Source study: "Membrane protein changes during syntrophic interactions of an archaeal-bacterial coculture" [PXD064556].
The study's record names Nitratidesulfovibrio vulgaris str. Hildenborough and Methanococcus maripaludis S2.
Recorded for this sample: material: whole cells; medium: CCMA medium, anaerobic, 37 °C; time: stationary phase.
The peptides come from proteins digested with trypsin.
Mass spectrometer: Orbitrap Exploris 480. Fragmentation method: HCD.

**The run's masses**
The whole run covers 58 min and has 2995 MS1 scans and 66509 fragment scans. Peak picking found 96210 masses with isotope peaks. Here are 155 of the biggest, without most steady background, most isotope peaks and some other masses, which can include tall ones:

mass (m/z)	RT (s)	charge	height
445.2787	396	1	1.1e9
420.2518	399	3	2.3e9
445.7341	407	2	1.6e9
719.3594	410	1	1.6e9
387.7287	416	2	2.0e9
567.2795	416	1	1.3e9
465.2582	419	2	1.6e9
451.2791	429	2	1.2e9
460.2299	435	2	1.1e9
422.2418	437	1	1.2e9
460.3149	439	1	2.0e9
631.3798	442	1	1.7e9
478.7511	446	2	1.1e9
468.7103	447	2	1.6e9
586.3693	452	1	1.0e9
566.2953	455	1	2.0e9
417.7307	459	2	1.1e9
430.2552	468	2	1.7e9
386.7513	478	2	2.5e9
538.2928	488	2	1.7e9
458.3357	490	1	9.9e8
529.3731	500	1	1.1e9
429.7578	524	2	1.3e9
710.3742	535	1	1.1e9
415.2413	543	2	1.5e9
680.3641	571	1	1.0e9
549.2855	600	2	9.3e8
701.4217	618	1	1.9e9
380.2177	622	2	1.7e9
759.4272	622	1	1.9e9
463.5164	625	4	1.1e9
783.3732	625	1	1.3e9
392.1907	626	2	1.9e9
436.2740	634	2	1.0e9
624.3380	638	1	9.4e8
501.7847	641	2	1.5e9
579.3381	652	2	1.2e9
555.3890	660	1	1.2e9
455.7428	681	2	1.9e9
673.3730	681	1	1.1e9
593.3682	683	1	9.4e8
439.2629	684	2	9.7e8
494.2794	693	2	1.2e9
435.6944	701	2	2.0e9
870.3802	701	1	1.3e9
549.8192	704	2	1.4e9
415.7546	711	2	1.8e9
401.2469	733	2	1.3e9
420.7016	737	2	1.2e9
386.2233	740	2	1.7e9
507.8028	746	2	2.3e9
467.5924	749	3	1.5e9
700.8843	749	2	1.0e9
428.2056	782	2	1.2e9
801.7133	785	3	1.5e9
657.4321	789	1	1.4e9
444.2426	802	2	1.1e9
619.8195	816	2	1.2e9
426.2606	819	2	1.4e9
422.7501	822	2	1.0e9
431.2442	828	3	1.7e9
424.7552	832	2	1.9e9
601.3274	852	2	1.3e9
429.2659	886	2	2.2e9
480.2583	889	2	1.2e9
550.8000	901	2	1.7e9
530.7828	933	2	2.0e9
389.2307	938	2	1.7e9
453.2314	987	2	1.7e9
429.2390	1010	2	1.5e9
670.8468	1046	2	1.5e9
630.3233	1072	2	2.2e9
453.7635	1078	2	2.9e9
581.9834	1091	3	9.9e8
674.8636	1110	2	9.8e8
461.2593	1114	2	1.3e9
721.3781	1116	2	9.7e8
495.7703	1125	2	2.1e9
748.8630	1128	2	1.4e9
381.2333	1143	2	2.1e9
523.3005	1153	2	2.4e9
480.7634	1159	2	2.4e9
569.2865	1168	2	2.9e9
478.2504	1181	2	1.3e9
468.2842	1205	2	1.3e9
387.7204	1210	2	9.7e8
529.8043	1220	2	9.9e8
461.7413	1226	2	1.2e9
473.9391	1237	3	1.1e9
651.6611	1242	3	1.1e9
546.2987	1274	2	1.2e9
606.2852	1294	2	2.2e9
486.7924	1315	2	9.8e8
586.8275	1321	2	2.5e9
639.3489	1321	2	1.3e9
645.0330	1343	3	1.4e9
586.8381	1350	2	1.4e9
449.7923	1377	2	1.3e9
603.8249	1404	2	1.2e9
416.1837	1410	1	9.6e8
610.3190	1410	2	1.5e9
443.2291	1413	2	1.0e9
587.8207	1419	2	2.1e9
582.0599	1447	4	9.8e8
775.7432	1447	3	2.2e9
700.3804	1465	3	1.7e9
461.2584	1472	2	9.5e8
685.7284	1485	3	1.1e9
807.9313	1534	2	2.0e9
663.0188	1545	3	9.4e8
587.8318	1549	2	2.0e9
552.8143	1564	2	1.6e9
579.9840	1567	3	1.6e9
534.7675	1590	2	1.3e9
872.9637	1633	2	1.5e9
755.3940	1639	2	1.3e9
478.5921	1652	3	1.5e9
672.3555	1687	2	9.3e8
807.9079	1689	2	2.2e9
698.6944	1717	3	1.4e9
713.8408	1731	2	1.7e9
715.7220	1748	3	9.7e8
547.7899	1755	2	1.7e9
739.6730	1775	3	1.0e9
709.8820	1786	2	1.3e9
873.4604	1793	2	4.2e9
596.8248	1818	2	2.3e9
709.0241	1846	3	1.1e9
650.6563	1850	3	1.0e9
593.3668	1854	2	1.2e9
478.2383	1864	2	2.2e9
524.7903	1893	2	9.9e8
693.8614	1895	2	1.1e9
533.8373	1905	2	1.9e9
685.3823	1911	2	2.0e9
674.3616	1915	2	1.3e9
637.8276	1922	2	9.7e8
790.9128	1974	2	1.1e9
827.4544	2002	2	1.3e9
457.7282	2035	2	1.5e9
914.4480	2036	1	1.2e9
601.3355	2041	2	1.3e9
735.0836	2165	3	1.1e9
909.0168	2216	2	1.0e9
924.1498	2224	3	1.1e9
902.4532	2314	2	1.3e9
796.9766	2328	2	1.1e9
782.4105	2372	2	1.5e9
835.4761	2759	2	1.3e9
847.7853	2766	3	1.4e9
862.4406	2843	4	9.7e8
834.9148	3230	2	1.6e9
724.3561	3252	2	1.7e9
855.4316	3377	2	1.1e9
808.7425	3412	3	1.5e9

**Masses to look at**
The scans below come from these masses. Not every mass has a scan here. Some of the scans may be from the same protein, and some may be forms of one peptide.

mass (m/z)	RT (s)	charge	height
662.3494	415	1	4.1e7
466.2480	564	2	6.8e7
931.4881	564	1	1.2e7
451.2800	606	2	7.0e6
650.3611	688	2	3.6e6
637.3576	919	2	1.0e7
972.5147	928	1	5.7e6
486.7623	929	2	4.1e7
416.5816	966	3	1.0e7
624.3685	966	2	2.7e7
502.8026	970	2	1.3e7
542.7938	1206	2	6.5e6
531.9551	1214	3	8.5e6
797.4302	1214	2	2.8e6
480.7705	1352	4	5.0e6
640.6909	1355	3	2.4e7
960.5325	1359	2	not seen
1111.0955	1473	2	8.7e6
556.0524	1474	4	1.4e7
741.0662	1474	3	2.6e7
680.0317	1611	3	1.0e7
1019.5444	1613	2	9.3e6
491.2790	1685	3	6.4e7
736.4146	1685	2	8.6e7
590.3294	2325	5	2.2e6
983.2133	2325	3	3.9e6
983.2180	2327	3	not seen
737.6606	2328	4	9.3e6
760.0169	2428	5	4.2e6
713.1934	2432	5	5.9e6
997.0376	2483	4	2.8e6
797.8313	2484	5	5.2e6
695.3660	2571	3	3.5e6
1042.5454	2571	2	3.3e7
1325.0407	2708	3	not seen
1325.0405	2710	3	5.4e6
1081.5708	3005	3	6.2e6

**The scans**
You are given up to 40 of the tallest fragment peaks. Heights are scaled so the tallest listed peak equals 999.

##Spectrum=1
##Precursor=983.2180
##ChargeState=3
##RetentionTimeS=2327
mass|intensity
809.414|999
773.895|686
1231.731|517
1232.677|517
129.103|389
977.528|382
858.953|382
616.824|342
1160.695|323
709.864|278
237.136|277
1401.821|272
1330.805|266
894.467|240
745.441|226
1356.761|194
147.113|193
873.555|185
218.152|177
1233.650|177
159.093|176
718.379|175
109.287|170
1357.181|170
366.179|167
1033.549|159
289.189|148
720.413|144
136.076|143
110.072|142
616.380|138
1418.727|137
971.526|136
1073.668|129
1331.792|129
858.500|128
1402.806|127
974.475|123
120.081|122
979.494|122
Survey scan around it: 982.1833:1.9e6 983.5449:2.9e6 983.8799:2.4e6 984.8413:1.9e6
Annotation: b14++ (809.414); b13++ (773.895); y12+ (1231.731); y1-H2O+ (129.103); precursor-NH3+++ (977.528); b15++ (858.953); b11++ (616.824); y11+ (1160.695); b12++ (709.864); b2+ (237.136); y14+ (1401.821); y13+ (1330.805); b16++ (894.467); y7+ (745.441); y1+ (147.113); y8+ (873.555); y2+ (218.152); imm. W (159.093); b3+ (366.179); b9+ (1033.549); y3+ (289.189); b6+ (720.413); imm. H (110.072); y12++ (616.380); b12+ (1418.727); y10+ (1073.668); y16++ (858.500); b18-H2O++ (979.494)
Candidate sequences:
  VHEVVRPTDAQWQAVASTVKETILAAK (confidence 90%)
Protein: Periplasmic chaperone PpiD (DVU_1065, Q72D64, Nitratidesulfovibrio vulgaris)

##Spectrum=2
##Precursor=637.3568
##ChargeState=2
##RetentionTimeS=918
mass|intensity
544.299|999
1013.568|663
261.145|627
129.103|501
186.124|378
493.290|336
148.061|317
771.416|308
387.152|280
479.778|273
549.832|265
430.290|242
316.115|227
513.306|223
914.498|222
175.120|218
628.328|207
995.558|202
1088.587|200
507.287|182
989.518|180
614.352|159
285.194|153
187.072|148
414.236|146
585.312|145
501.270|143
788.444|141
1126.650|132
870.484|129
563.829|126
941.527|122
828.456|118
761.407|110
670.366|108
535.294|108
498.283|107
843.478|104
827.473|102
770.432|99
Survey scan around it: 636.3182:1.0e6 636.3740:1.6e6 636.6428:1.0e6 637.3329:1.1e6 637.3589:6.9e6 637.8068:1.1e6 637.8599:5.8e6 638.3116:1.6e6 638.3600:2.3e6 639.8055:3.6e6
Annotation: b10+ (1013.568); y2+ (261.145); b2+ (186.124); y1+ (148.061); b5+ (513.306); b9+ (914.498); b10-H2O+ (995.558); y10+ (1088.587); b10++ (507.287); y9+ (989.518); b3+ (285.194); DA internal (187.072); b4+ (414.236); b11+ (1126.650); b11++ (563.829); y7+ (761.407); b10-H2O++ (498.283); b8+ (827.473)
Candidate sequences:
  GKVEVKDASVLE (confidence 99%)
Protein: Periplasmic chaperone PpiD (DVU_1065, Q72D64, Nitratidesulfovibrio vulgaris)

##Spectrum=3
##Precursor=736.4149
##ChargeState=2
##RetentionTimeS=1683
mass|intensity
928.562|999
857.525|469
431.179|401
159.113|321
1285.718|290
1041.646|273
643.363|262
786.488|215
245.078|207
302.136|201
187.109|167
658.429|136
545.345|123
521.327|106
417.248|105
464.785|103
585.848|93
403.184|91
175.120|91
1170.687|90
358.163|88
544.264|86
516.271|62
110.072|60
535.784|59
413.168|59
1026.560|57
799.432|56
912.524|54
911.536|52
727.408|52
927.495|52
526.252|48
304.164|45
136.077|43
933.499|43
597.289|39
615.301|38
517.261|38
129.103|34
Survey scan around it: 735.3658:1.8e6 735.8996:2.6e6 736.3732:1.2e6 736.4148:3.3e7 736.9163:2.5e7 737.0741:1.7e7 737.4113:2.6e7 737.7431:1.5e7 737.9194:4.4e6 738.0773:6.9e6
Annotation: y8+ (928.562); y7+ (857.525); b4+ (431.179); a2+ (159.113); y11+ (1285.718); y9+ (1041.646); y11++ (643.363); y6+ (786.488); DE internal (245.078); b3+ (302.136); b2+ (187.109); y5+ (658.429); y4+ (545.345); y9++ (521.327); y3+ (417.248); y8++ (464.785); y10++ (585.848); a4+ (403.184); y1+ (175.120); y10+ (1170.687); DEI internal (358.163); b5+ (544.264); a5+ (516.271); b4-H2O+ (413.168); y8-NH3+ (911.536); precursor-H2O++ (727.408); b5-H2O+ (526.252); y2+ (304.164); b6-H2O+ (597.289); b6+ (615.301)
Candidate sequences:
  SVDEIAAQLKLER (confidence 99%)
Protein: Periplasmic chaperone PpiD (DVU_1065, Q72D64, Nitratidesulfovibrio vulgaris)
Another precursor seems to contribute: AVAHGVPMGLHIVQPDEALVR/3 at m/z 737.07, with y7+ (799.432); y8+ (927.495); b10+ (933.499); y9+ (1026.560)

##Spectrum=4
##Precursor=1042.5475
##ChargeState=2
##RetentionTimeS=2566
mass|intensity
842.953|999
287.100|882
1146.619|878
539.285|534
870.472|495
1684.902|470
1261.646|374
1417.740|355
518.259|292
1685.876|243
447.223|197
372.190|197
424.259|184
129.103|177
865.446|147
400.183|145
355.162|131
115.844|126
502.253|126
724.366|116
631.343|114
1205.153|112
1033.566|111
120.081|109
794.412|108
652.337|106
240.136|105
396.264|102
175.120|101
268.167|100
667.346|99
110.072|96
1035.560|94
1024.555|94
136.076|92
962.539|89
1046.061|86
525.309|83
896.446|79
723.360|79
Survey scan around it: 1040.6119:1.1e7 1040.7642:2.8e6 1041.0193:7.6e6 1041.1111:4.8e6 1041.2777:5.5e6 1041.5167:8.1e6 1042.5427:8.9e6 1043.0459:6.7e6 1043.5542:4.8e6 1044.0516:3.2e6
Annotation: y18++ (842.953); b3+ (287.100); y12+ (1146.619); PGLGVD internal (539.285); y18+ (1684.902); y13+ (1261.646); y15+ (1417.740); a4+ (372.190); PGLGV internal (424.259); y1-H2O+ (129.103); y9+ (865.446); b4+ (400.183); b8+ (724.366); imm. F (120.081); y8+ (794.412); y6+ (652.337); IPG internal (268.167); b7+ (667.346)
Candidate sequences:
  DGNIPGLGVDPALAAAAFSAEK (confidence 90%)
Protein: Periplasmic chaperone PpiD (DVU_1065, Q72D64, Nitratidesulfovibrio vulgaris)

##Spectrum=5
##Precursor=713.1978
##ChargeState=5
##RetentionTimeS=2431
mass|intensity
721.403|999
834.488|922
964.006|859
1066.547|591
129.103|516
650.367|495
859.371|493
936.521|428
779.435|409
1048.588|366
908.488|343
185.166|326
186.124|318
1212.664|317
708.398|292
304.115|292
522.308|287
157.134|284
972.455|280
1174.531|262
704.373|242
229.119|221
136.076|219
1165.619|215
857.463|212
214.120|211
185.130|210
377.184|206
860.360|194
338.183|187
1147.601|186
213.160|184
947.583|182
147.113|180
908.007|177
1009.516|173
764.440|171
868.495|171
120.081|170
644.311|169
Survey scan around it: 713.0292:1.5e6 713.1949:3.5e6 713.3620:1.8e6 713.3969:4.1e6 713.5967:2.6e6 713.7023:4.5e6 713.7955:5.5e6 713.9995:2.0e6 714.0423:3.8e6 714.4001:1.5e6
Annotation: a2+ (157.134); b2+ (185.130); y17++ (908.007)
Candidate sequences:
  AIEKVHDSLDNALELVSAGKSVDEIAAQLKLER (confidence 60%)
Protein: Periplasmic chaperone PpiD (DVU_1065, Q72D64, Nitratidesulfovibrio vulgaris), if the peptide is right
Another precursor seems to contribute: TSDIAGDGTTTATILAQAIYR/3 at m/z 713.70, with b3+ (304.115); y2+ (338.183); y5+ (650.367); y6+ (721.403); y7+ (834.488)

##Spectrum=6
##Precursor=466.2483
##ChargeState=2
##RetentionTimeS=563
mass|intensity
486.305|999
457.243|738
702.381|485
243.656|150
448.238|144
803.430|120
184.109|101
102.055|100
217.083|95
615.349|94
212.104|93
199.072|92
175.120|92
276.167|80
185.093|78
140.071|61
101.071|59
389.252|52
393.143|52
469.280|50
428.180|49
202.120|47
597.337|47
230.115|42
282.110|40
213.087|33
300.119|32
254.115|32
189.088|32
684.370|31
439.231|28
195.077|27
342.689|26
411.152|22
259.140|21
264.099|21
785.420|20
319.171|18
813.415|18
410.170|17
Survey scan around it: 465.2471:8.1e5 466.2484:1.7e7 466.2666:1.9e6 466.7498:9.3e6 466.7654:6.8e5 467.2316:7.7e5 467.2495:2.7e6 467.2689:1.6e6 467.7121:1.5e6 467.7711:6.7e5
Annotation: y4+ (486.305); precursor-H2O++ (457.243); y6+ (702.381); y4++ (243.656); y7+ (803.430); imm. E (102.055); SE internal (217.083); y5+ (615.349); b2-H2O+ (212.104); SE-H2O internal (199.072); y1+ (175.120); y2+ (276.167); a1+ (101.071); y3+ (389.252); y4-NH3+ (469.280); b4-H2O+ (428.180); a2+ (202.120); y5-H2O+ (597.337); b2+ (230.115); b2-NH3+ (213.087); b3-NH3+ (300.119); TS internal (189.088); y6-H2O+ (684.370); y6-H2O++ (342.689); y2-NH3+ (259.140); y7-H2O+ (785.420)
Candidate sequences:
  QTSEPLTR (confidence 99%)
Protein: Periplasmic chaperone PpiD (DVU_1065, Q72D64, Nitratidesulfovibrio vulgaris)

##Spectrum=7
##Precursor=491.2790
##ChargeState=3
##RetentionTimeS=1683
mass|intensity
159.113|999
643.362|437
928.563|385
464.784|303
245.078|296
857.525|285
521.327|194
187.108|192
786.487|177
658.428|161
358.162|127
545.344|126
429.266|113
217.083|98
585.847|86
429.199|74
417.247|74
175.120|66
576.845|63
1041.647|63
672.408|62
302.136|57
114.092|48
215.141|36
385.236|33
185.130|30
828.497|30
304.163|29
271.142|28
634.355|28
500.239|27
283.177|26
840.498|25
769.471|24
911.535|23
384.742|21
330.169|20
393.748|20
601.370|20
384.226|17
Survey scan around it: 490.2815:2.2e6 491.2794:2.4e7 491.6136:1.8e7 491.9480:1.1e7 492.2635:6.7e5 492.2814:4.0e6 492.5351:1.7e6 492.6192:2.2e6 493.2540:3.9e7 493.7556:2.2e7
Same neutral mass as scan 3, at another charge and at about the same time. Recurring here: scan 3's y6+, y7+, y8+, y8++, y9+, y9++, y10++ and y11++.
Annotation: a2+ (159.113); y11++ (643.362); y8+ (928.563); y8++ (464.784); DE internal (245.078); y7+ (857.525); y9++ (521.327); b2+ (187.108); y6+ (786.487); y5+ (658.428); DEI internal (358.162); y4+ (545.344); y7++ (429.266); DE-CO internal (217.083); y10++ (585.847); DEIA internal (429.199); y3+ (417.247); y1+ (175.120); y10-H2O++ (576.845); y9+ (1041.647); b3+ (302.136); y6-NH3++ (385.236); IA internal (185.130); y2+ (304.163); AAQ internal (271.142); y11-H2O++ (634.355); y7-NH3+ (840.498); y8-NH3+ (911.535); y6-H2O++ (384.742); y6++ (393.748); IAAQ internal (384.226)
Candidate sequences:
  SVDEIAAQLKLER (confidence 99%)
Protein: Periplasmic chaperone PpiD (DVU_1065, Q72D64, Nitratidesulfovibrio vulgaris)

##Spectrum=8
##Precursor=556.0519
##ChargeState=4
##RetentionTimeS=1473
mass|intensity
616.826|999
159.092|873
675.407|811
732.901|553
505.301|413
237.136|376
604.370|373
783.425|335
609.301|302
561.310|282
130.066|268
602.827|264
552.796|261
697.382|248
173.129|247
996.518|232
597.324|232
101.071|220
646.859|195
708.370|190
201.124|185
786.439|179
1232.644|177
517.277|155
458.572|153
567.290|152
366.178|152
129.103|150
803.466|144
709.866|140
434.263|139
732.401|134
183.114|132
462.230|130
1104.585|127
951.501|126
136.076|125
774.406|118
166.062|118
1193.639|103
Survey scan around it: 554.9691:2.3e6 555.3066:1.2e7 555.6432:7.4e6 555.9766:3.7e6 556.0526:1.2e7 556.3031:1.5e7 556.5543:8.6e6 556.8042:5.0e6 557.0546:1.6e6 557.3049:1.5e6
Relative to scan 1, this peptide measures about 726.45 Da lighter. Recurring here: that scan's b2+, b3+, b11++ and b12++.
Annotation: b11++ (616.826); imm. W (159.092); y7+ (675.407); y5+ (505.301); b2+ (237.136); y6+ (604.370); b10++ (552.796); TV-CO internal (173.129); imm. Q (101.071); TV internal (201.124); y8-NH3+ (786.439); b11+ (1232.644); b9++ (517.277); b3+ (366.178); y1-H2O+ (129.103); y8+ (803.466); b12++ (709.866); y4+ (434.263); TV-H2O internal (183.114); b10+ (1104.585)
Candidate sequences:
  VHEVVRPTDAQWQAVASTVK (confidence 99%)
Protein: Periplasmic chaperone PpiD (DVU_1065, Q72D64, Nitratidesulfovibrio vulgaris)

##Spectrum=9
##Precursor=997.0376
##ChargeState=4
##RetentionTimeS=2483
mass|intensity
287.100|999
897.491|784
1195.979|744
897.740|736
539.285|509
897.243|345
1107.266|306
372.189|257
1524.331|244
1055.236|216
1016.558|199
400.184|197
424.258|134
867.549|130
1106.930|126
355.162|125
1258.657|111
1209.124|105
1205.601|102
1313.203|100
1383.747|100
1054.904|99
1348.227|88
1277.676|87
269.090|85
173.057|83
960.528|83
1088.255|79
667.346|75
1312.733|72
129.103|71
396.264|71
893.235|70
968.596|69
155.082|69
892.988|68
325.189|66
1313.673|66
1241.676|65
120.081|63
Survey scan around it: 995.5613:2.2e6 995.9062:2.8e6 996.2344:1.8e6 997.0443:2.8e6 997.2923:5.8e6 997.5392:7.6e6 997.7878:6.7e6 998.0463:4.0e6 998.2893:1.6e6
Compared with scan 4, this peptide measures about 1901.04 Da heavier. Recurring here: that scan's b3+, b4+ and b7+.
Annotation: b3+ (287.100); y36+++ (1195.979); PGLGVD internal (539.285); y33+++ isotope (1107.266); a4+ (372.189); y30++ (1524.331); y31+++ isotope (1055.236); y30+++ (1016.558); b4+ (400.184); PGLGV internal (424.258); y8+ (867.549); y33+++ (1106.930); y27++ (1383.747); y31+++ (1054.904); y26++ (1348.227); b3-H2O+ (269.090); b2+ (173.057); y18++ (960.528); b7+ (667.346); y9+ (968.596); PG internal (155.082); NIP internal (325.189); y23++ (1241.676); imm. F (120.081)
Candidate sequences:
  DGNIPGLGVDPALAAAAFSAEKGVWSDKAHATPQGVVVLR (confidence 90%)
Protein: Periplasmic chaperone PpiD (DVU_1065, Q72D64, Nitratidesulfovibrio vulgaris)

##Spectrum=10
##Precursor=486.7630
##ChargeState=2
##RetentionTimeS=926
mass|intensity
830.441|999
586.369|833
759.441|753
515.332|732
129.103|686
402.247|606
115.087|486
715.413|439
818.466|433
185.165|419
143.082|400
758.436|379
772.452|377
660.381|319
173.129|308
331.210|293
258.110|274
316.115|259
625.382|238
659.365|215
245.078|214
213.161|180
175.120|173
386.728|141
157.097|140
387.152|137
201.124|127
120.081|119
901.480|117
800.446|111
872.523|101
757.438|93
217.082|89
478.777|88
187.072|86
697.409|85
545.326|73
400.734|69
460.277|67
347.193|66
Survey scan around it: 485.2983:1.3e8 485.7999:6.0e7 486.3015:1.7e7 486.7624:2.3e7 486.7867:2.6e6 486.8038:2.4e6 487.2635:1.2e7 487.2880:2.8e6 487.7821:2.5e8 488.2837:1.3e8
Annotation: y8+ (830.441); y6+ (586.369); y5+ (515.332); GV-CO internal (129.103); y4+ (402.247); a2+ (115.087); y7+ (715.413); b2+ (143.082); y3+ (331.210); b3+ (258.110); ADE internal (316.115); DE internal (245.078); y1+ (175.120); GV internal (157.097); b4+ (387.152); y9+ (901.480); DE-CO internal (217.082); AD internal (187.072); y7-H2O+ (697.409)
Candidate sequences:
  AADEALAGVR (confidence 99%)
Protein: Periplasmic chaperone PpiD (DVU_1065, Q72D64, Nitratidesulfovibrio vulgaris)

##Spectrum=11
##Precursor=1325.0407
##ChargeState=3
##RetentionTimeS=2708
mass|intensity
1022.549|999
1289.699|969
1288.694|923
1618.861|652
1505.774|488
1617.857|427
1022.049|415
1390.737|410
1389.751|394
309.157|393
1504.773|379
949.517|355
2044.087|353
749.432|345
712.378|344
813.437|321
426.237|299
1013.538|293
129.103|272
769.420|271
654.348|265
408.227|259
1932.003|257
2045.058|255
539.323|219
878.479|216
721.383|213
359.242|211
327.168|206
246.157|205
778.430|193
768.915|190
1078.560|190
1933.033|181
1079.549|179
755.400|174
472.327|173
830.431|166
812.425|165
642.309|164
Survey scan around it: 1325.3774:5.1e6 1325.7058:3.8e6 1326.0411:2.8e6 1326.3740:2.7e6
Annotation: y20++ isotope (1022.549); y12+ isotope (1289.699); y12+ (1288.694); y15+ isotope (1618.861); y14+ isotope (1505.774); y15+ (1617.857); y20++ (1022.049); y13+ (1389.751); y14+ (1504.773); y9+ (949.517); y7+ (749.432); b15-H2O++ (712.378); PAGTV internal (426.237); y20-NH3++ (1013.538); b16-NH3++ (769.420); PAGTVI internal (539.323); y8+ (878.479); b15++ (721.383); y3+ (359.242); SAPA internal (327.168); y2+ (246.157); b16-H2O++ (768.915); y10+ (1078.560); y4+ (472.327); b9+ (830.431); b9-H2O+ (812.425); b7-H2O+ (642.309)
Candidate sequences:
  ESASATLGLKPADVTLAFSAPAGTVIDTPLEAEGGYIIAR (confidence 90%)
Protein: Periplasmic chaperone PpiD (DVU_1065, Q72D64, Nitratidesulfovibrio vulgaris)

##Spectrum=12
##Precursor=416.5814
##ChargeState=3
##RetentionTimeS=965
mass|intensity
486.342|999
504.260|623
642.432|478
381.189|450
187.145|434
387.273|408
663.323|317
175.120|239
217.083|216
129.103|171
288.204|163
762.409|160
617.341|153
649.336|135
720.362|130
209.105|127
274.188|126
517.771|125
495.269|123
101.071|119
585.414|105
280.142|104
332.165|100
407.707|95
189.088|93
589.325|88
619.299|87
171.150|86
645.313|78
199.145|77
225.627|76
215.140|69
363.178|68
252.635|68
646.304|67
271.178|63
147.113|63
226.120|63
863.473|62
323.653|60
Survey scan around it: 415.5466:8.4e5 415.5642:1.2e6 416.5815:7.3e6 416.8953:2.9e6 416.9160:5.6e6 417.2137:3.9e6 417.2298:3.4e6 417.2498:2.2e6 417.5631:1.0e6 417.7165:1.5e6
Annotation: y4+ (486.342); y6+ (642.432); b4+ (381.189); y3+ (387.273); b7+ (663.323); y1+ (175.120); y2+ (288.204); b2+ (209.105); imm. Q (101.071); y5+ (585.414); b3+ (280.142); b7++ (332.165); VV-CO internal (171.150); b7-H2O+ (645.313); VV internal (199.145); b4-H2O+ (363.178); y2-NH3+ (271.178); PQ internal (226.120); b7-NH3++ (323.653)
Candidate sequences:
  AHATPQGVVVLR (confidence 99%)
Protein: Periplasmic chaperone PpiD (DVU_1065, Q72D64, Nitratidesulfovibrio vulgaris)

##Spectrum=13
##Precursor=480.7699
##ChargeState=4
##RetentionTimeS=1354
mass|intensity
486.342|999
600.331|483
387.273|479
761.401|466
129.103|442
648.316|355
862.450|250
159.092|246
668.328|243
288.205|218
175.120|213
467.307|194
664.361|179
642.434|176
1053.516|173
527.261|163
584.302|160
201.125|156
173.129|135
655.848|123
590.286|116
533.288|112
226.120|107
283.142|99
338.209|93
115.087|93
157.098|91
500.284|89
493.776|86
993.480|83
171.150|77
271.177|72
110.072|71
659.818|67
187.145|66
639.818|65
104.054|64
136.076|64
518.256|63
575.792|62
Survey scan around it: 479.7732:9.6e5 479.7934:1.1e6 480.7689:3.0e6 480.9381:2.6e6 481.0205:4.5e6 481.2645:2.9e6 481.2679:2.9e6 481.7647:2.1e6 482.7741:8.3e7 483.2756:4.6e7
Against scan 12, the neutral mass is about 672.33 Da heavier. The peaks in common include that scan's y1+, y2+, y3+, y4+ and y6+. Moved by the same mass, divided by the ion's charge: scan 12's b4+ to 1053.516 (b10+ here), b7++ to 668.328 (b13++ here).
Annotation: y4+ (486.342); y3+ (387.273); a2+ (129.103); imm. W (159.092); b13++ (668.328); y2+ (288.205); y1+ (175.120); y6+ (642.434); b10+ (1053.516); b10++ (527.261); PQ internal (226.120); PQG internal (283.142); b2+ (157.098); y2-NH3+ (271.177); imm. H (110.072); b13-NH3++ (659.818); b12++ (639.818); b10-H2O++ (518.256); b11++ (575.792)
Candidate sequences:
  GVWSDKAHATPQGVVVLR (confidence 99%)
Protein: Periplasmic chaperone PpiD (DVU_1065, Q72D64, Nitratidesulfovibrio vulgaris)

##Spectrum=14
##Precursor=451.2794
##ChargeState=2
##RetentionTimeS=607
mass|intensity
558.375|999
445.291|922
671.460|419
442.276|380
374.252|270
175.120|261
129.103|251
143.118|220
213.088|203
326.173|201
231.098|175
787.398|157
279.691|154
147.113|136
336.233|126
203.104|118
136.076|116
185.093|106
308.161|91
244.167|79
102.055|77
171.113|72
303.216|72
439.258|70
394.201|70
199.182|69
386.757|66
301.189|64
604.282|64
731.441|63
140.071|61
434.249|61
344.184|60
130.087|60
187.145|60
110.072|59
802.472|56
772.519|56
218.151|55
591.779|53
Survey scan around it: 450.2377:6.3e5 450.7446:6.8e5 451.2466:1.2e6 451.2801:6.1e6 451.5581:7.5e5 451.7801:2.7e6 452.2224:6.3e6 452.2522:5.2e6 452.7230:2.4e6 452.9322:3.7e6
Annotation: y5+ (558.375); y4+ (445.291); y6+ (671.460); precursor-H2O++ (442.276); y3+ (374.252); y1+ (175.120); b2-H2O+ (213.088); b3-H2O+ (326.173); b2+ (231.098); y5++ (279.691); y6++ (336.233); a2+ (203.104); a1+ (102.055); y2+ (303.216); b4-H2O+ (439.258); y7++ (386.757); b3+ (344.184)
Candidate sequences:
  ETILAAKR (confidence 99%)
Protein: Periplasmic chaperone PpiD (DVU_1065, Q72D64, Nitratidesulfovibrio vulgaris)

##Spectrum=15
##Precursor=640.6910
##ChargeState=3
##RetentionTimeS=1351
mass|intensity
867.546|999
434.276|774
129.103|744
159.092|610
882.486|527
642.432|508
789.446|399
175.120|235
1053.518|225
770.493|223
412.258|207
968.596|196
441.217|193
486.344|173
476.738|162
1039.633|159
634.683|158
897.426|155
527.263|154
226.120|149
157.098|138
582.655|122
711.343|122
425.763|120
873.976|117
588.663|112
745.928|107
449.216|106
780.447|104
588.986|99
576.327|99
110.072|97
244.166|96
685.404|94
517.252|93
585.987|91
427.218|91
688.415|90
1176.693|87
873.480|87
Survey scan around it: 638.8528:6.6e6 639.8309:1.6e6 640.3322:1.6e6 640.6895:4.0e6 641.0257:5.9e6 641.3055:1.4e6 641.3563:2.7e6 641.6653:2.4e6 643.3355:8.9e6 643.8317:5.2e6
Same neutral mass as scan 13, in a different charge state and at about the same time. The peaks in common include that scan's b2+, b10+, b10++, y1+, y4+ and y6+.
Annotation: y8+ (867.546); y8++ (434.276); a2+ (129.103); imm. W (159.092); y16++ (882.486); y6+ (642.432); y15++ (789.446); y1+ (175.120); b10+ (1053.518); y7+ (770.493); y9+ (968.596); b8++ (441.217); y4+ (486.344); b9++ (476.738); y10+ (1039.633); precursor-H2O+++ (634.683); b10++ (527.263); PQ internal (226.120); b2+ (157.098); y8-NH3++ (425.763); y16-NH3++ (873.976); y16+++ (588.663); y14++ (745.928); y15-H2O++ (780.447); imm. H (110.072); y13++ (688.415); y11+ (1176.693); b17++ (873.480)
Candidate sequences:
  GVWSDKAHATPQGVVVLR (confidence 99%)
Protein: Periplasmic chaperone PpiD (DVU_1065, Q72D64, Nitratidesulfovibrio vulgaris)

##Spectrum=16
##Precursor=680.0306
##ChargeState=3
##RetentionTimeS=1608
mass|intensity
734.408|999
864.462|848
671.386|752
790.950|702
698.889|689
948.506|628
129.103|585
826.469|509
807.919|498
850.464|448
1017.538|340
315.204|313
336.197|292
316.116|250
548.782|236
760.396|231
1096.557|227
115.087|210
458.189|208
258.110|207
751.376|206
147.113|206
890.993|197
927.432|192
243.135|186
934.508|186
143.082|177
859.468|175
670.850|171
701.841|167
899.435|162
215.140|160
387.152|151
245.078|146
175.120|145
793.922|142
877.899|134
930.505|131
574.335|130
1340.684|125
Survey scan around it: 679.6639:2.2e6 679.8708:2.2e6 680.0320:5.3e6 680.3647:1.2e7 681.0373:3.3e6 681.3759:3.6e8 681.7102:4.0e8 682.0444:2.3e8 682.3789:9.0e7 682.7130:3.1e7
Against scan 10, this peptide measures about 1065.56 Da heavier. Recurring here: scan 10's b2+, b3+, b4+ and y1+.
Annotation: y15++ (734.408); y7+ (671.386); y16++ (790.950); y14++ (698.889); y19++ (948.506); y17++ (826.469); y7++ (336.197); ADE internal (316.116); a2+ (115.087); b5+ (458.189); b3+ (258.110); y18++ (890.993); b2+ (143.082); b4+ (387.152); DE internal (245.078); y1+ (175.120); y6+ (574.335)
Candidate sequences:
  AADEALAGVRDGQLPGALASR (confidence 90%)
Protein: Periplasmic chaperone PpiD (DVU_1065, Q72D64, Nitratidesulfovibrio vulgaris)

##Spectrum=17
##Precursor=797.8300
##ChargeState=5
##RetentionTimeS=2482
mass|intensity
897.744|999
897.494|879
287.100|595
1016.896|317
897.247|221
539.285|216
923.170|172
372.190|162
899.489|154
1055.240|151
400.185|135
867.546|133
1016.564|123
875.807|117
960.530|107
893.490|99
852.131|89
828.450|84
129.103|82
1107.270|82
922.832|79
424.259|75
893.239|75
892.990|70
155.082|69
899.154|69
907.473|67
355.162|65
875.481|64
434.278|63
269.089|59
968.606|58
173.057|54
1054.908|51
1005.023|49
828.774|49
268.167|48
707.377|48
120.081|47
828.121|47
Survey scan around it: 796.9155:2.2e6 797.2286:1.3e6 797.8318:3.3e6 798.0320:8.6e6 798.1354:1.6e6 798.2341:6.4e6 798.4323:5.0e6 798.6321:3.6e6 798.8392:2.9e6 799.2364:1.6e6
Same neutral mass as scan 9, in a different charge state and at about the same time. Shared peaks include scan 9's b2+, b3+, b4+, y8+, y9+, y18++, y30+++ and y31+++.
Annotation: b3+ (287.100); y30+++ isotope (1016.896); PGLGVD internal (539.285); y27+++ isotope (923.170); a4+ (372.190); y26+++ isotope (899.489); y31+++ isotope (1055.240); b4+ (400.185); y8+ (867.546); y30+++ (1016.564); y18++ (960.530); y23+++ isotope (828.450); y27+++ (922.832); PGLGV internal (424.259); y26+++ (899.154); y25+++ (875.481); y8++ (434.278); b3-H2O+ (269.089); y9+ (968.606); b2+ (173.057); y31+++ (1054.908); IPG internal (268.167); imm. F (120.081); y23+++ (828.121)
Candidate sequences:
  DGNIPGLGVDPALAAAAFSAEKGVWSDKAHATPQGVVVLR (confidence 90%)
Protein: Periplasmic chaperone PpiD (DVU_1065, Q72D64, Nitratidesulfovibrio vulgaris)

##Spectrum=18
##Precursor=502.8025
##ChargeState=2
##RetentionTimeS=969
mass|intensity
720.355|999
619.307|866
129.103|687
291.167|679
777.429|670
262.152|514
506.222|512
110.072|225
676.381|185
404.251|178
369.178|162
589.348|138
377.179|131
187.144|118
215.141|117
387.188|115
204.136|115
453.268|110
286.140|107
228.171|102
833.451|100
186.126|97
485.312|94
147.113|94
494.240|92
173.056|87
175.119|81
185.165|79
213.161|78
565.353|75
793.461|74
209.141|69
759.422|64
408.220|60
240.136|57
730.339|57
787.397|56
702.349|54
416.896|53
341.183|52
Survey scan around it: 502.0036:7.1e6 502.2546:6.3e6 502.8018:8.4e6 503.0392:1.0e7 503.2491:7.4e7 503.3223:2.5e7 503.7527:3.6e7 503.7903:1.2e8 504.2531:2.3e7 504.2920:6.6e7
Annotation: y7+ (777.429); y6+ (676.381); y5+ (589.348); y8++ (453.268); b2+ (228.171); y1+ (175.119); y7-H2O+ (759.422)
Candidate sequences:
  VKTSPLFGR (confidence 95%)
Protein: Periplasmic chaperone PpiD (DVU_1065, Q72D64, Nitratidesulfovibrio vulgaris)
Another precursor seems to contribute: GDLTLEDSR/2 at m/z 503.25, with b2+ (173.056); y2+ (262.152); b3+ (286.140); y3+ (377.179); b4+ (387.188); y4+ (506.222); y5+ (619.307); y6+ (720.355)

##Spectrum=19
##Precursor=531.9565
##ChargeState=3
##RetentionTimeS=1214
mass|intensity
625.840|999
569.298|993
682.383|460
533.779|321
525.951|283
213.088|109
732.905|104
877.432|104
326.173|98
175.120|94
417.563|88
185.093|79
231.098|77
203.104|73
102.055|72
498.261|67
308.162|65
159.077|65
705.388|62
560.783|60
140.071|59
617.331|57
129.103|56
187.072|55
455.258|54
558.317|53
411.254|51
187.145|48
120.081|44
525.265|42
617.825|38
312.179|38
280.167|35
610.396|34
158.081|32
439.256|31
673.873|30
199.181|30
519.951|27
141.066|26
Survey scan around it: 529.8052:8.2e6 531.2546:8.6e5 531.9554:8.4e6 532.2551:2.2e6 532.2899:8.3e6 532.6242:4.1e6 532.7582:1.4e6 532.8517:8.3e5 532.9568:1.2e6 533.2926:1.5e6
Against scan 14, this peptide measures about 692.30 Da heavier. The peaks in common include scan 14's b2+ and y1+. Shifted by that mass, divided by the ion's charge: that scan's y5++ to 625.840 (y10++ here), y6++ to 682.383 (y11++ here), y7++ to 732.905 (y12++ here).
Annotation: y10++ (625.840); y9++ (569.298); y11++ (682.383); y8++ (533.779); precursor-H2O+++ (525.951); b2-H2O+ (213.088); y12++ (732.905); b3-H2O+ (326.173); y1+ (175.120); y10+++ (417.563); b2+ (231.098); a2+ (203.104); a1+ (102.055); y7++ (498.261); y9-NH3++ (560.783); y10-NH3++ (617.331); y11+++ (455.258); imm. F (120.081); y8-NH3++ (525.265); b4-H2O+ (439.256); y11-NH3++ (673.873)
Candidate sequences:
  ETILAAKREEMFR (confidence 99%)
Protein: Periplasmic chaperone PpiD (DVU_1065, Q72D64, Nitratidesulfovibrio vulgaris)

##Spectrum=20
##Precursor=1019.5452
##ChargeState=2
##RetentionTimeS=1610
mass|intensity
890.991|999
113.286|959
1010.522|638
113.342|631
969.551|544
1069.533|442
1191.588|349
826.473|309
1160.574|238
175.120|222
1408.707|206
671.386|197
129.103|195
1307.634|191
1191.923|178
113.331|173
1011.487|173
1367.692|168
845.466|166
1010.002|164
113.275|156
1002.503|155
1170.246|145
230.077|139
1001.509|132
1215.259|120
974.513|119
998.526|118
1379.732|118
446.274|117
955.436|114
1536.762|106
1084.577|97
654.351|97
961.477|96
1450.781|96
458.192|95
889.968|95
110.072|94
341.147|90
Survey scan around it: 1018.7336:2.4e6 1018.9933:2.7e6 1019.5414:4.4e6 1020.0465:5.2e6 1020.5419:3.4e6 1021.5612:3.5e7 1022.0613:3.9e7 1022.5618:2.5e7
The same neutral mass as scan 16, in a different charge state and at about the same time. Shared peaks include scan 16's b5+, y1+, y7+, y17++ and y18++.
Annotation: y18++ (890.991); y10+ (969.551); b11+ (1069.533); y17++ (826.473); y1+ (175.120); y7+ (671.386); b14+ (1367.692); y4+ (446.274); y11+ (1084.577); y15-NH3+ (1450.781); b5+ (458.192)
Candidate sequences:
  AADEALAGVRDGQLPGALASR (confidence 90%)
Protein: Periplasmic chaperone PpiD (DVU_1065, Q72D64, Nitratidesulfovibrio vulgaris)

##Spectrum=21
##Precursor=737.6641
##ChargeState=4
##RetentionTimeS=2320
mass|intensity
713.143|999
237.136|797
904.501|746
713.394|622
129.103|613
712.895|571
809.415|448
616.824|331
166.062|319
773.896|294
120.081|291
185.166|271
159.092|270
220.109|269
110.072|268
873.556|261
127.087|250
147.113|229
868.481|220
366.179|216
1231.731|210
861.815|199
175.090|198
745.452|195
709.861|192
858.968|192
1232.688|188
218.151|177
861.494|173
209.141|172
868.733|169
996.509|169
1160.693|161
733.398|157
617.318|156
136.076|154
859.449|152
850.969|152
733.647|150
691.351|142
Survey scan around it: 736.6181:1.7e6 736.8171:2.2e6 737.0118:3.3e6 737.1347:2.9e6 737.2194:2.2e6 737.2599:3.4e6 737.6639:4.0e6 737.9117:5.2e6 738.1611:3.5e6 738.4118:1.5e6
Same neutral mass as scan 1, in a different charge state and at about the same time. Shared peaks include that scan's b12++, b13++, b14++, y1+, y2+, y7+, y11+ and y12+.
Annotation: y26++++ isotope (713.143); b2+ (237.136); y25+++ (904.501); y26++++ 2nd isotope (713.394); y1-H2O+ (129.103); y26++++ (712.895); b14++ (809.415); b11++ (616.824); b13++ (773.896); imm. W (159.092); imm. H (110.072); y1+ (147.113); b3+ (366.179); y12+ (1231.731); y7+ (745.452); b12++ (709.861); y2+ (218.151); y24+++ (861.494); a2+ (209.141); y11+ (1160.693); precursor-NH3++++ (733.398); precursor-NH3++++ isotope (733.647)
Candidate sequences:
  VHEVVRPTDAQWQAVASTVKETILAAK (confidence 90%)
Protein: Periplasmic chaperone PpiD (DVU_1065, Q72D64, Nitratidesulfovibrio vulgaris)

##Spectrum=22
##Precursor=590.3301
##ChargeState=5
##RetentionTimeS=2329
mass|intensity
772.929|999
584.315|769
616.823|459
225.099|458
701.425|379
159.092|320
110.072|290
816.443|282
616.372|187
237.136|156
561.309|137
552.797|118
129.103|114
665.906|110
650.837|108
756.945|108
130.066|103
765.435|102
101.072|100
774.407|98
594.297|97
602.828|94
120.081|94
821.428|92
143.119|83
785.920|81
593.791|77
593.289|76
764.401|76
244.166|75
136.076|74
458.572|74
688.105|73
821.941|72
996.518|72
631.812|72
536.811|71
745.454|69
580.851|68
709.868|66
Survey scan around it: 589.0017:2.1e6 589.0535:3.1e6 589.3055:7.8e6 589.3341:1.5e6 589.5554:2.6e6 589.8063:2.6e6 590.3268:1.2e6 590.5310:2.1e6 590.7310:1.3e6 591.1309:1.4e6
Same neutral mass as scan 21, at another charge and at about the same time. Recurring here: scan 21's b2+, b11++, b12++ and y7+.
Annotation: b11++ (616.823); y14++ (701.425); imm. W (159.092); imm. H (110.072); y12++ (616.372); b2+ (237.136); b10++ (552.797); y1-H2O+ (129.103); y13++ (665.906); y15-NH3++ (756.945); imm. Q (101.072); y7+ (745.454); y11++ (580.851); b12++ (709.868)
Candidate sequences:
  VHEVVRPTDAQWQAVASTVKETILAAK (confidence 90%)
Protein: Periplasmic chaperone PpiD (DVU_1065, Q72D64, Nitratidesulfovibrio vulgaris)

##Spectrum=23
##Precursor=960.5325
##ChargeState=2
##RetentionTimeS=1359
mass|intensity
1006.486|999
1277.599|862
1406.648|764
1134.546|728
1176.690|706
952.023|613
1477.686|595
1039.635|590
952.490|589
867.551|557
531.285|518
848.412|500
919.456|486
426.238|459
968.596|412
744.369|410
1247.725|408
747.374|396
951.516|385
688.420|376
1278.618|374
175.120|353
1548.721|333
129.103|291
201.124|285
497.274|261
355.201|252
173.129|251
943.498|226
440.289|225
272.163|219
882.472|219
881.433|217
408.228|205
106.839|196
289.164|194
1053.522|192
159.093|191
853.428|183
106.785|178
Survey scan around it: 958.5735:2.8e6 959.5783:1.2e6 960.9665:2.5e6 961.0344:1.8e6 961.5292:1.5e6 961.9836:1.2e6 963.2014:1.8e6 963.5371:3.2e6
The same neutral mass as scan 15, at another charge and at about the same time. The peaks in common include that scan's b10+, y1+, y8+, y9+, y10+, y11+, y13++ and y16++.
Annotation: y11+ (1176.690); precursor-NH3++ (952.023); y10+ (1039.635); y8+ (867.551); y9+ (968.596); b7+ (744.369); y12+ (1247.725); precursor-H2O++ (951.516); y13++ (688.420); b12+ (1278.618); y1+ (175.120); a2+ (129.103); y16++ (882.472); b8+ (881.433); b10+ (1053.522); imm. W (159.093)
Candidate sequences:
  GVWSDKAHATPQGVVVLR (confidence 99%)
Protein: Periplasmic chaperone PpiD (DVU_1065, Q72D64, Nitratidesulfovibrio vulgaris)

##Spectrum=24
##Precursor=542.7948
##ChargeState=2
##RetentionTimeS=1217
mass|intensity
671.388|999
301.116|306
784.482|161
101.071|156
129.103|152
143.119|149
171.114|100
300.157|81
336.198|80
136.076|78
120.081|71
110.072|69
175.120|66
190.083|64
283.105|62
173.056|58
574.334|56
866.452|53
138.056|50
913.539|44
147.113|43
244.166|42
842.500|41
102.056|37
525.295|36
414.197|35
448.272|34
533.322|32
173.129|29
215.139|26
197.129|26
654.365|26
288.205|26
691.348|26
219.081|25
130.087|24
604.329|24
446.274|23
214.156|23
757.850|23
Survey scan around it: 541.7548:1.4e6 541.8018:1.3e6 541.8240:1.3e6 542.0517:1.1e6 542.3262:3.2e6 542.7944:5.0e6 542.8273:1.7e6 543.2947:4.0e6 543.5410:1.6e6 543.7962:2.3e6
Compared with scan 16, the neutral mass is about 953.49 Da lighter. Recurring here: scan 16's y1+, y6+, y7+ and y7++.
Annotation: y7+ (671.388); b3+ (301.116); imm. Q (101.071); y7++ (336.198); y1+ (175.120); b3-H2O+ (283.105); b2+ (173.056); y6+ (574.334); b4+ (414.197); y7-NH3+ (654.365); y4+ (446.274)
Candidate sequences:
  DGQLPGALASR (confidence 99%)
Protein: Periplasmic chaperone PpiD (DVU_1065, Q72D64, Nitratidesulfovibrio vulgaris)

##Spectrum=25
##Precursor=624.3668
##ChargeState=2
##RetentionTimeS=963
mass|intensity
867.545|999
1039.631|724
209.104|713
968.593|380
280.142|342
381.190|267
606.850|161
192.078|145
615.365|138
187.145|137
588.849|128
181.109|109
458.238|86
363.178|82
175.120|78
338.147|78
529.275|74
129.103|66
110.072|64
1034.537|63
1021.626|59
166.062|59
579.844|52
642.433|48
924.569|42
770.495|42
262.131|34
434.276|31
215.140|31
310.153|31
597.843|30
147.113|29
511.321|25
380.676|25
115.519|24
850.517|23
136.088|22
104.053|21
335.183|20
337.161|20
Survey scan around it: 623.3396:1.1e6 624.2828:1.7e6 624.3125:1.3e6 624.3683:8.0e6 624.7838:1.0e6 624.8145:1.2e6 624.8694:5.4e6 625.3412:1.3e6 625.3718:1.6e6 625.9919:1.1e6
Same neutral mass as scan 12, in a different charge state and at about the same time. Recurring here: that scan's b2+, b3+, b4+, y1+ and y6+.
Annotation: y8+ (867.545); y10+ (1039.631); b2+ (209.104); y9+ (968.593); b3+ (280.142); b4+ (381.190); precursor-H2O++ (615.365); y11++ (588.849); a2+ (181.109); b4-H2O+ (363.178); y1+ (175.120); imm. H (110.072); y10-H2O+ (1021.626); y11-H2O++ (579.844); y6+ (642.433); y7+ (770.495); b3-H2O+ (262.131); y8++ (434.276); HAT internal (310.153); y8-NH3+ (850.517)
Candidate sequences:
  AHATPQGVVVLR (confidence 99%)
Protein: Periplasmic chaperone PpiD (DVU_1065, Q72D64, Nitratidesulfovibrio vulgaris)

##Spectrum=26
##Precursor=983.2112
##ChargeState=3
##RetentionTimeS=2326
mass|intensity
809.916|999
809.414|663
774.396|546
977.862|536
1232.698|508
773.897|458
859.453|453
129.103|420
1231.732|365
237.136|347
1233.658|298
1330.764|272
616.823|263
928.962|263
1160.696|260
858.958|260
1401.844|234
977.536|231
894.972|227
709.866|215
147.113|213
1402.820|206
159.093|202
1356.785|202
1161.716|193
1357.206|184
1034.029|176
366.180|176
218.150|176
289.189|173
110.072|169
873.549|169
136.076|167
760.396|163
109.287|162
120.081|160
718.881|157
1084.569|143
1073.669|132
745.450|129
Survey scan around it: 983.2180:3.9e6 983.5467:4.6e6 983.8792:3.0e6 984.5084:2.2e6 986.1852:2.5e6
The same neutral mass as scan 22, at another charge and at about the same time. Shared peaks include that scan's b2+, b11++, b12++ and y7+.
Annotation: b14++ isotope (809.916); b14++ (809.414); b13++ isotope (774.396); precursor-NH3+++ isotope (977.862); b13++ (773.897); b15++ isotope (859.453); y1-H2O+ (129.103); y12+ (1231.732); b2+ (237.136); b11++ (616.823); y11+ (1160.696); b15++ (858.958); y14+ (1401.844); precursor-NH3+++ (977.536); b12++ (709.866); y1+ (147.113); imm. W (159.093); b3+ (366.180); y2+ (218.150); y3+ (289.189); imm. H (110.072); y8+ (873.549); y10+ (1073.669); y7+ (745.450)
Candidate sequences:
  VHEVVRPTDAQWQAVASTVKETILAAK (confidence 99%)
Protein: Periplasmic chaperone PpiD (DVU_1065, Q72D64, Nitratidesulfovibrio vulgaris)

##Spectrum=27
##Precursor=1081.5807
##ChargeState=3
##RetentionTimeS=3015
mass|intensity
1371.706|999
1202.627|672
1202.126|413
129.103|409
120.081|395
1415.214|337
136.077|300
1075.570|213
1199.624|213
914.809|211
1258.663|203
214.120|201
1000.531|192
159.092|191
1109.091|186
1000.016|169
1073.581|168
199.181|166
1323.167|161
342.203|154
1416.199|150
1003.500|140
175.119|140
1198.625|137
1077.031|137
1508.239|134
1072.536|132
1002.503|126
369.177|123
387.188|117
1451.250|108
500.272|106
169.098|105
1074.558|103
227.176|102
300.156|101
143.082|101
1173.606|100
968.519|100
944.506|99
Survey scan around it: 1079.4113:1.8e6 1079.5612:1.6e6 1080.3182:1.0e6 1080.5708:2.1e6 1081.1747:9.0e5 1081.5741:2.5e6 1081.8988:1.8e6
Annotation: -
Candidate sequences: no peptide assigned

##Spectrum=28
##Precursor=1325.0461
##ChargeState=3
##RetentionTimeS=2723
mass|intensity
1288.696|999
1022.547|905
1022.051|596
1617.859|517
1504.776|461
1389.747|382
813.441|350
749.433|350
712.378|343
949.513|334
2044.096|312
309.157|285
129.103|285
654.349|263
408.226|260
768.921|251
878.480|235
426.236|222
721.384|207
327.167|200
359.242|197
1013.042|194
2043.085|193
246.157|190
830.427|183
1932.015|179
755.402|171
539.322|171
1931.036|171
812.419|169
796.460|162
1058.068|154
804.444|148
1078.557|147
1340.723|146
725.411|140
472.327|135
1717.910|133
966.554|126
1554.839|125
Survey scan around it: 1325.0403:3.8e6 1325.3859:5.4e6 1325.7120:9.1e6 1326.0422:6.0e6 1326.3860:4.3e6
The same precursor as scan 11 and at about the same time. The peaks in common include that scan's y8+, y9+, y10+, y12+, y13+, y14+, y15+ and y20++.
Annotation: y12+ (1288.696); y20++ isotope (1022.547); y20++ (1022.051); y15+ (1617.859); y14+ (1504.776); y13+ (1389.747); b17++ (813.441); y7+ (749.433); b15-H2O++ (712.378); y9+ (949.513); y20+ isotope (2044.096); b16-H2O++ (768.921); y8+ (878.480); PAGTV internal (426.236); b15++ (721.384); SAPA internal (327.167); y3+ (359.242); y20-H2O++ (1013.042); y20+ (2043.085); y2+ (246.157); b9+ (830.427); PAGTVI internal (539.322); b20+ (1931.036); b9-H2O+ (812.419); b17-H2O++ (804.444); y10+ (1078.557); b14+ (1340.723); y4+ (472.327); b16+ (1554.839)
Candidate sequences:
  ESASATLGLKPADVTLAFSAPAGTVIDTPLEAEGGYIIAR (confidence 90%)
Protein: Periplasmic chaperone PpiD (DVU_1065, Q72D64, Nitratidesulfovibrio vulgaris)

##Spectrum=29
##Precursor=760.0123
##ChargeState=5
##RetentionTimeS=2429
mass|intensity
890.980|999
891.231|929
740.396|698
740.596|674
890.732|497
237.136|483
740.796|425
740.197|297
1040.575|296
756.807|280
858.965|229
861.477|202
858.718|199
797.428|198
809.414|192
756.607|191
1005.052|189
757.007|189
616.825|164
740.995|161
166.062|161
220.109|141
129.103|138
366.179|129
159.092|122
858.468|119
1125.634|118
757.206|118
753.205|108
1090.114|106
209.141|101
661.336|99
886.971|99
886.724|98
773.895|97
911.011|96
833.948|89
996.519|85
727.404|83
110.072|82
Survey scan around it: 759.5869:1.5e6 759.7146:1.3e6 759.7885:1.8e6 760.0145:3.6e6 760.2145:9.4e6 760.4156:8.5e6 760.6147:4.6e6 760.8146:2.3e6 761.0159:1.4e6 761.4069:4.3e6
Compared with scan 1, this peptide measures about 848.39 Da heavier. Shared peaks include that scan's b2+, b3+, b11++, b13++ and b14++. Shifted by that mass, divided by the ion's charge: scan 1's y12++ to 1040.575 (y18++ here).
Annotation: y32^5 isotope (740.396); y32^5 2nd isotope (740.596); b2+ (237.136); y32^5 3rd isotope (740.796); y32^5 (740.197); y18++ (1040.575); precursor-NH3^5 isotope (756.807); y14++ (861.477); y13++ (797.428); b14++ (809.414); precursor-NH3^5 (756.607); y17++ (1005.052); precursor-NH3^5 2nd isotope (757.007); b11++ (616.825); b3+ (366.179); imm. W (159.092); y20++ (1125.634); precursor-NH3^5 3rd isotope (757.206); y19++ (1090.114); a2+ (209.141); b13++ (773.895); y15++ (911.011); imm. H (110.072)
Candidate sequences:
  VHEVVRPTDAQWQAVASTVKETILAAKREEMFR (confidence 90%)
Protein: Periplasmic chaperone PpiD (DVU_1065, Q72D64, Nitratidesulfovibrio vulgaris)

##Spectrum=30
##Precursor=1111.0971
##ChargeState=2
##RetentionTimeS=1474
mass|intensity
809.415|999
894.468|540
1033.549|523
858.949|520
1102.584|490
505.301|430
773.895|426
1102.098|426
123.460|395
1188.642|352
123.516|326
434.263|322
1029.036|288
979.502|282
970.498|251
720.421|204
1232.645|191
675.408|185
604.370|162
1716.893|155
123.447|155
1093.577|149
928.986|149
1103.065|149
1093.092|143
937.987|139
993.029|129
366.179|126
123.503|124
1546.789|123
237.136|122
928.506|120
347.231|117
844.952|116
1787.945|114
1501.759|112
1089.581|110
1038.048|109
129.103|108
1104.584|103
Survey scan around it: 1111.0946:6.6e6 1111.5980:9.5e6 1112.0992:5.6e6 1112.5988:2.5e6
Same neutral mass as scan 8, at another charge and at about the same time. Recurring here: scan 8's b2+, b3+, b10+, b11+, y4+, y5+, y6+ and y7+.
Annotation: b14++ (809.415); b16++ (894.468); b9+ (1033.549); b15++ (858.949); precursor-NH3++ (1102.584); y5+ (505.301); b13++ (773.895); precursor-H2O++ (1102.098); y11+ (1188.642); y4+ (434.263); b19-H2O++ (1029.036); b18-H2O++ (979.502); b6+ (720.421); b11+ (1232.645); y7+ (675.408); y6+ (604.370); b15+ (1716.893); b17-H2O++ (928.986); b17++ (937.987); y18++ (993.029); b3+ (366.179); b13+ (1546.789); b2+ (237.136); y17++ (928.506); y3+ (347.231); b19++ (1038.048); y1-H2O+ (129.103); b10+ (1104.584)
Candidate sequences:
  VHEVVRPTDAQWQAVASTVK (confidence 99%)
Protein: Periplasmic chaperone PpiD (DVU_1065, Q72D64, Nitratidesulfovibrio vulgaris)

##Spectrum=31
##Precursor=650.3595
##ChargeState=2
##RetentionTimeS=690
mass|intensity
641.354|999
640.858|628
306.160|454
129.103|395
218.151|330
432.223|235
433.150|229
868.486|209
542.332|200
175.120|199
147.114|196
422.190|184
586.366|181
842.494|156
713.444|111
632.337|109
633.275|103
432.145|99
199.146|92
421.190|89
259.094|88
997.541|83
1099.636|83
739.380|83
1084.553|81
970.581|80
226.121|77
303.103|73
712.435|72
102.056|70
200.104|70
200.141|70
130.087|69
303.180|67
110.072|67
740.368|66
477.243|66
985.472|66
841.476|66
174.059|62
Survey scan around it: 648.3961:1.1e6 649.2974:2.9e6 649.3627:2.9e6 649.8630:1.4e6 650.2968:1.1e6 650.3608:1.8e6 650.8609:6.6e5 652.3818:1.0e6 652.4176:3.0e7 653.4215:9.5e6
Annotation: precursor-H2O++ (641.354); y4+ (432.223); b8+ (868.486); y1+ (175.120); b2+ (199.146); b9+ (997.541); y10-NH3+ (1084.553); imm. E (102.056); y3+ (303.180); y9-NH3+ (985.472)
Candidate sequences:
  VVVAVREDEGAR (confidence 90%)
Protein: Periplasmic chaperone PpiD (DVU_1065, Q72D64, Nitratidesulfovibrio vulgaris)

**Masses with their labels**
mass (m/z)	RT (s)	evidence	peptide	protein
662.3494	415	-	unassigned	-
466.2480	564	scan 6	QTSEPLTR	Periplasmic chaperone PpiD (Q72D64)
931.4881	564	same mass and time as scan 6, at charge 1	QTSEPLTR	Periplasmic chaperone PpiD (Q72D64)
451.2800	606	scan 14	ETILAAKR	Periplasmic chaperone PpiD (Q72D64)
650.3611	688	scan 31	VVVAVREDEGAR	Periplasmic chaperone PpiD (Q72D64)
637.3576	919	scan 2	GKVEVKDASVLE	Periplasmic chaperone PpiD (Q72D64)
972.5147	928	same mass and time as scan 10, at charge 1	AADEALAGVR	Periplasmic chaperone PpiD (Q72D64)
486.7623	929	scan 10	AADEALAGVR	Periplasmic chaperone PpiD (Q72D64)
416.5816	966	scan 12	AHATPQGVVVLR	Periplasmic chaperone PpiD (Q72D64)
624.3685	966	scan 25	AHATPQGVVVLR	Periplasmic chaperone PpiD (Q72D64)
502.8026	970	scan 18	VKTSPLFGR	Periplasmic chaperone PpiD (Q72D64)
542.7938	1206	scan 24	DGQLPGALASR	Periplasmic chaperone PpiD (Q72D64)
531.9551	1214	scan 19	ETILAAKREEMFR	Periplasmic chaperone PpiD (Q72D64)
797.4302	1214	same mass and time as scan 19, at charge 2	ETILAAKREEMFR	Periplasmic chaperone PpiD (Q72D64)
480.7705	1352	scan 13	GVWSDKAHATPQGVVVLR	Periplasmic chaperone PpiD (Q72D64)
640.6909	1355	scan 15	GVWSDKAHATPQGVVVLR	Periplasmic chaperone PpiD (Q72D64)
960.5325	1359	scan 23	GVWSDKAHATPQGVVVLR	Periplasmic chaperone PpiD (Q72D64)
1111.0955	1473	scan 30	VHEVVRPTDAQWQAVASTVK	Periplasmic chaperone PpiD (Q72D64)
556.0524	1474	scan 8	VHEVVRPTDAQWQAVASTVK	Periplasmic chaperone PpiD (Q72D64)
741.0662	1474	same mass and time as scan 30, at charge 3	VHEVVRPTDAQWQAVASTVK	Periplasmic chaperone PpiD (Q72D64)
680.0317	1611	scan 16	AADEALAGVRDGQLPGALASR	Periplasmic chaperone PpiD (Q72D64)
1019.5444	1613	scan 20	AADEALAGVRDGQLPGALASR	Periplasmic chaperone PpiD (Q72D64)
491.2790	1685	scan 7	SVDEIAAQLKLER	Periplasmic chaperone PpiD (Q72D64)
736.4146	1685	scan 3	SVDEIAAQLKLER	Periplasmic chaperone PpiD (Q72D64)
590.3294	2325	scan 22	VHEVVRPTDAQWQAVASTVKETILAAK	Periplasmic chaperone PpiD (Q72D64)
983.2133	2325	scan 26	VHEVVRPTDAQWQAVASTVKETILAAK	Periplasmic chaperone PpiD (Q72D64)
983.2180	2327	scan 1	VHEVVRPTDAQWQAVASTVKETILAAK	Periplasmic chaperone PpiD (Q72D64)
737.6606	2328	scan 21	VHEVVRPTDAQWQAVASTVKETILAAK	Periplasmic chaperone PpiD (Q72D64)
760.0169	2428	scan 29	VHEVVRPTDAQWQAVASTVKETILAAKREEMFR	Periplasmic chaperone PpiD (Q72D64)
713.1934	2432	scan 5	AIEKVHDSLDNALELVSAGKSVDEIAAQLKLER (uncertain)	Periplasmic chaperone PpiD (Q72D64), if the peptide is right
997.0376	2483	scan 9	DGNIPGLGVDPALAAAAFSAEKGVWSDKAHATPQGVVVLR	Periplasmic chaperone PpiD (Q72D64)
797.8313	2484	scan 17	DGNIPGLGVDPALAAAAFSAEKGVWSDKAHATPQGVVVLR	Periplasmic chaperone PpiD (Q72D64)
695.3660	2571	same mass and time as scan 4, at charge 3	DGNIPGLGVDPALAAAAFSAEK	Periplasmic chaperone PpiD (Q72D64)
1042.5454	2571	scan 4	DGNIPGLGVDPALAAAAFSAEK	Periplasmic chaperone PpiD (Q72D64)
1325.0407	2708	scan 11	ESASATLGLKPADVTLAFSAPAGTVIDTPLEAEGGYIIAR	Periplasmic chaperone PpiD (Q72D64)
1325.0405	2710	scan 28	ESASATLGLKPADVTLAFSAPAGTVIDTPLEAEGGYIIAR	Periplasmic chaperone PpiD (Q72D64)
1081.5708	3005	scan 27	unassigned	-

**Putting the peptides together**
- Scans 1, 2, 3, 4, 6, 7, 8, 9, 10, 11, 12, 13, 14, 15, 16, 17, 18, 19, 20, 21, 22, 23, 24, 25, 26, 28, 29, 30 and 31: 18 peptides of Periplasmic chaperone PpiD (DVU_1065, Q72D64, Nitratidesulfovibrio vulgaris). These scans cover residues 411-471, 490-501, 506-608 and 618-629 of its 629 residues. Scan 5 may belong here too.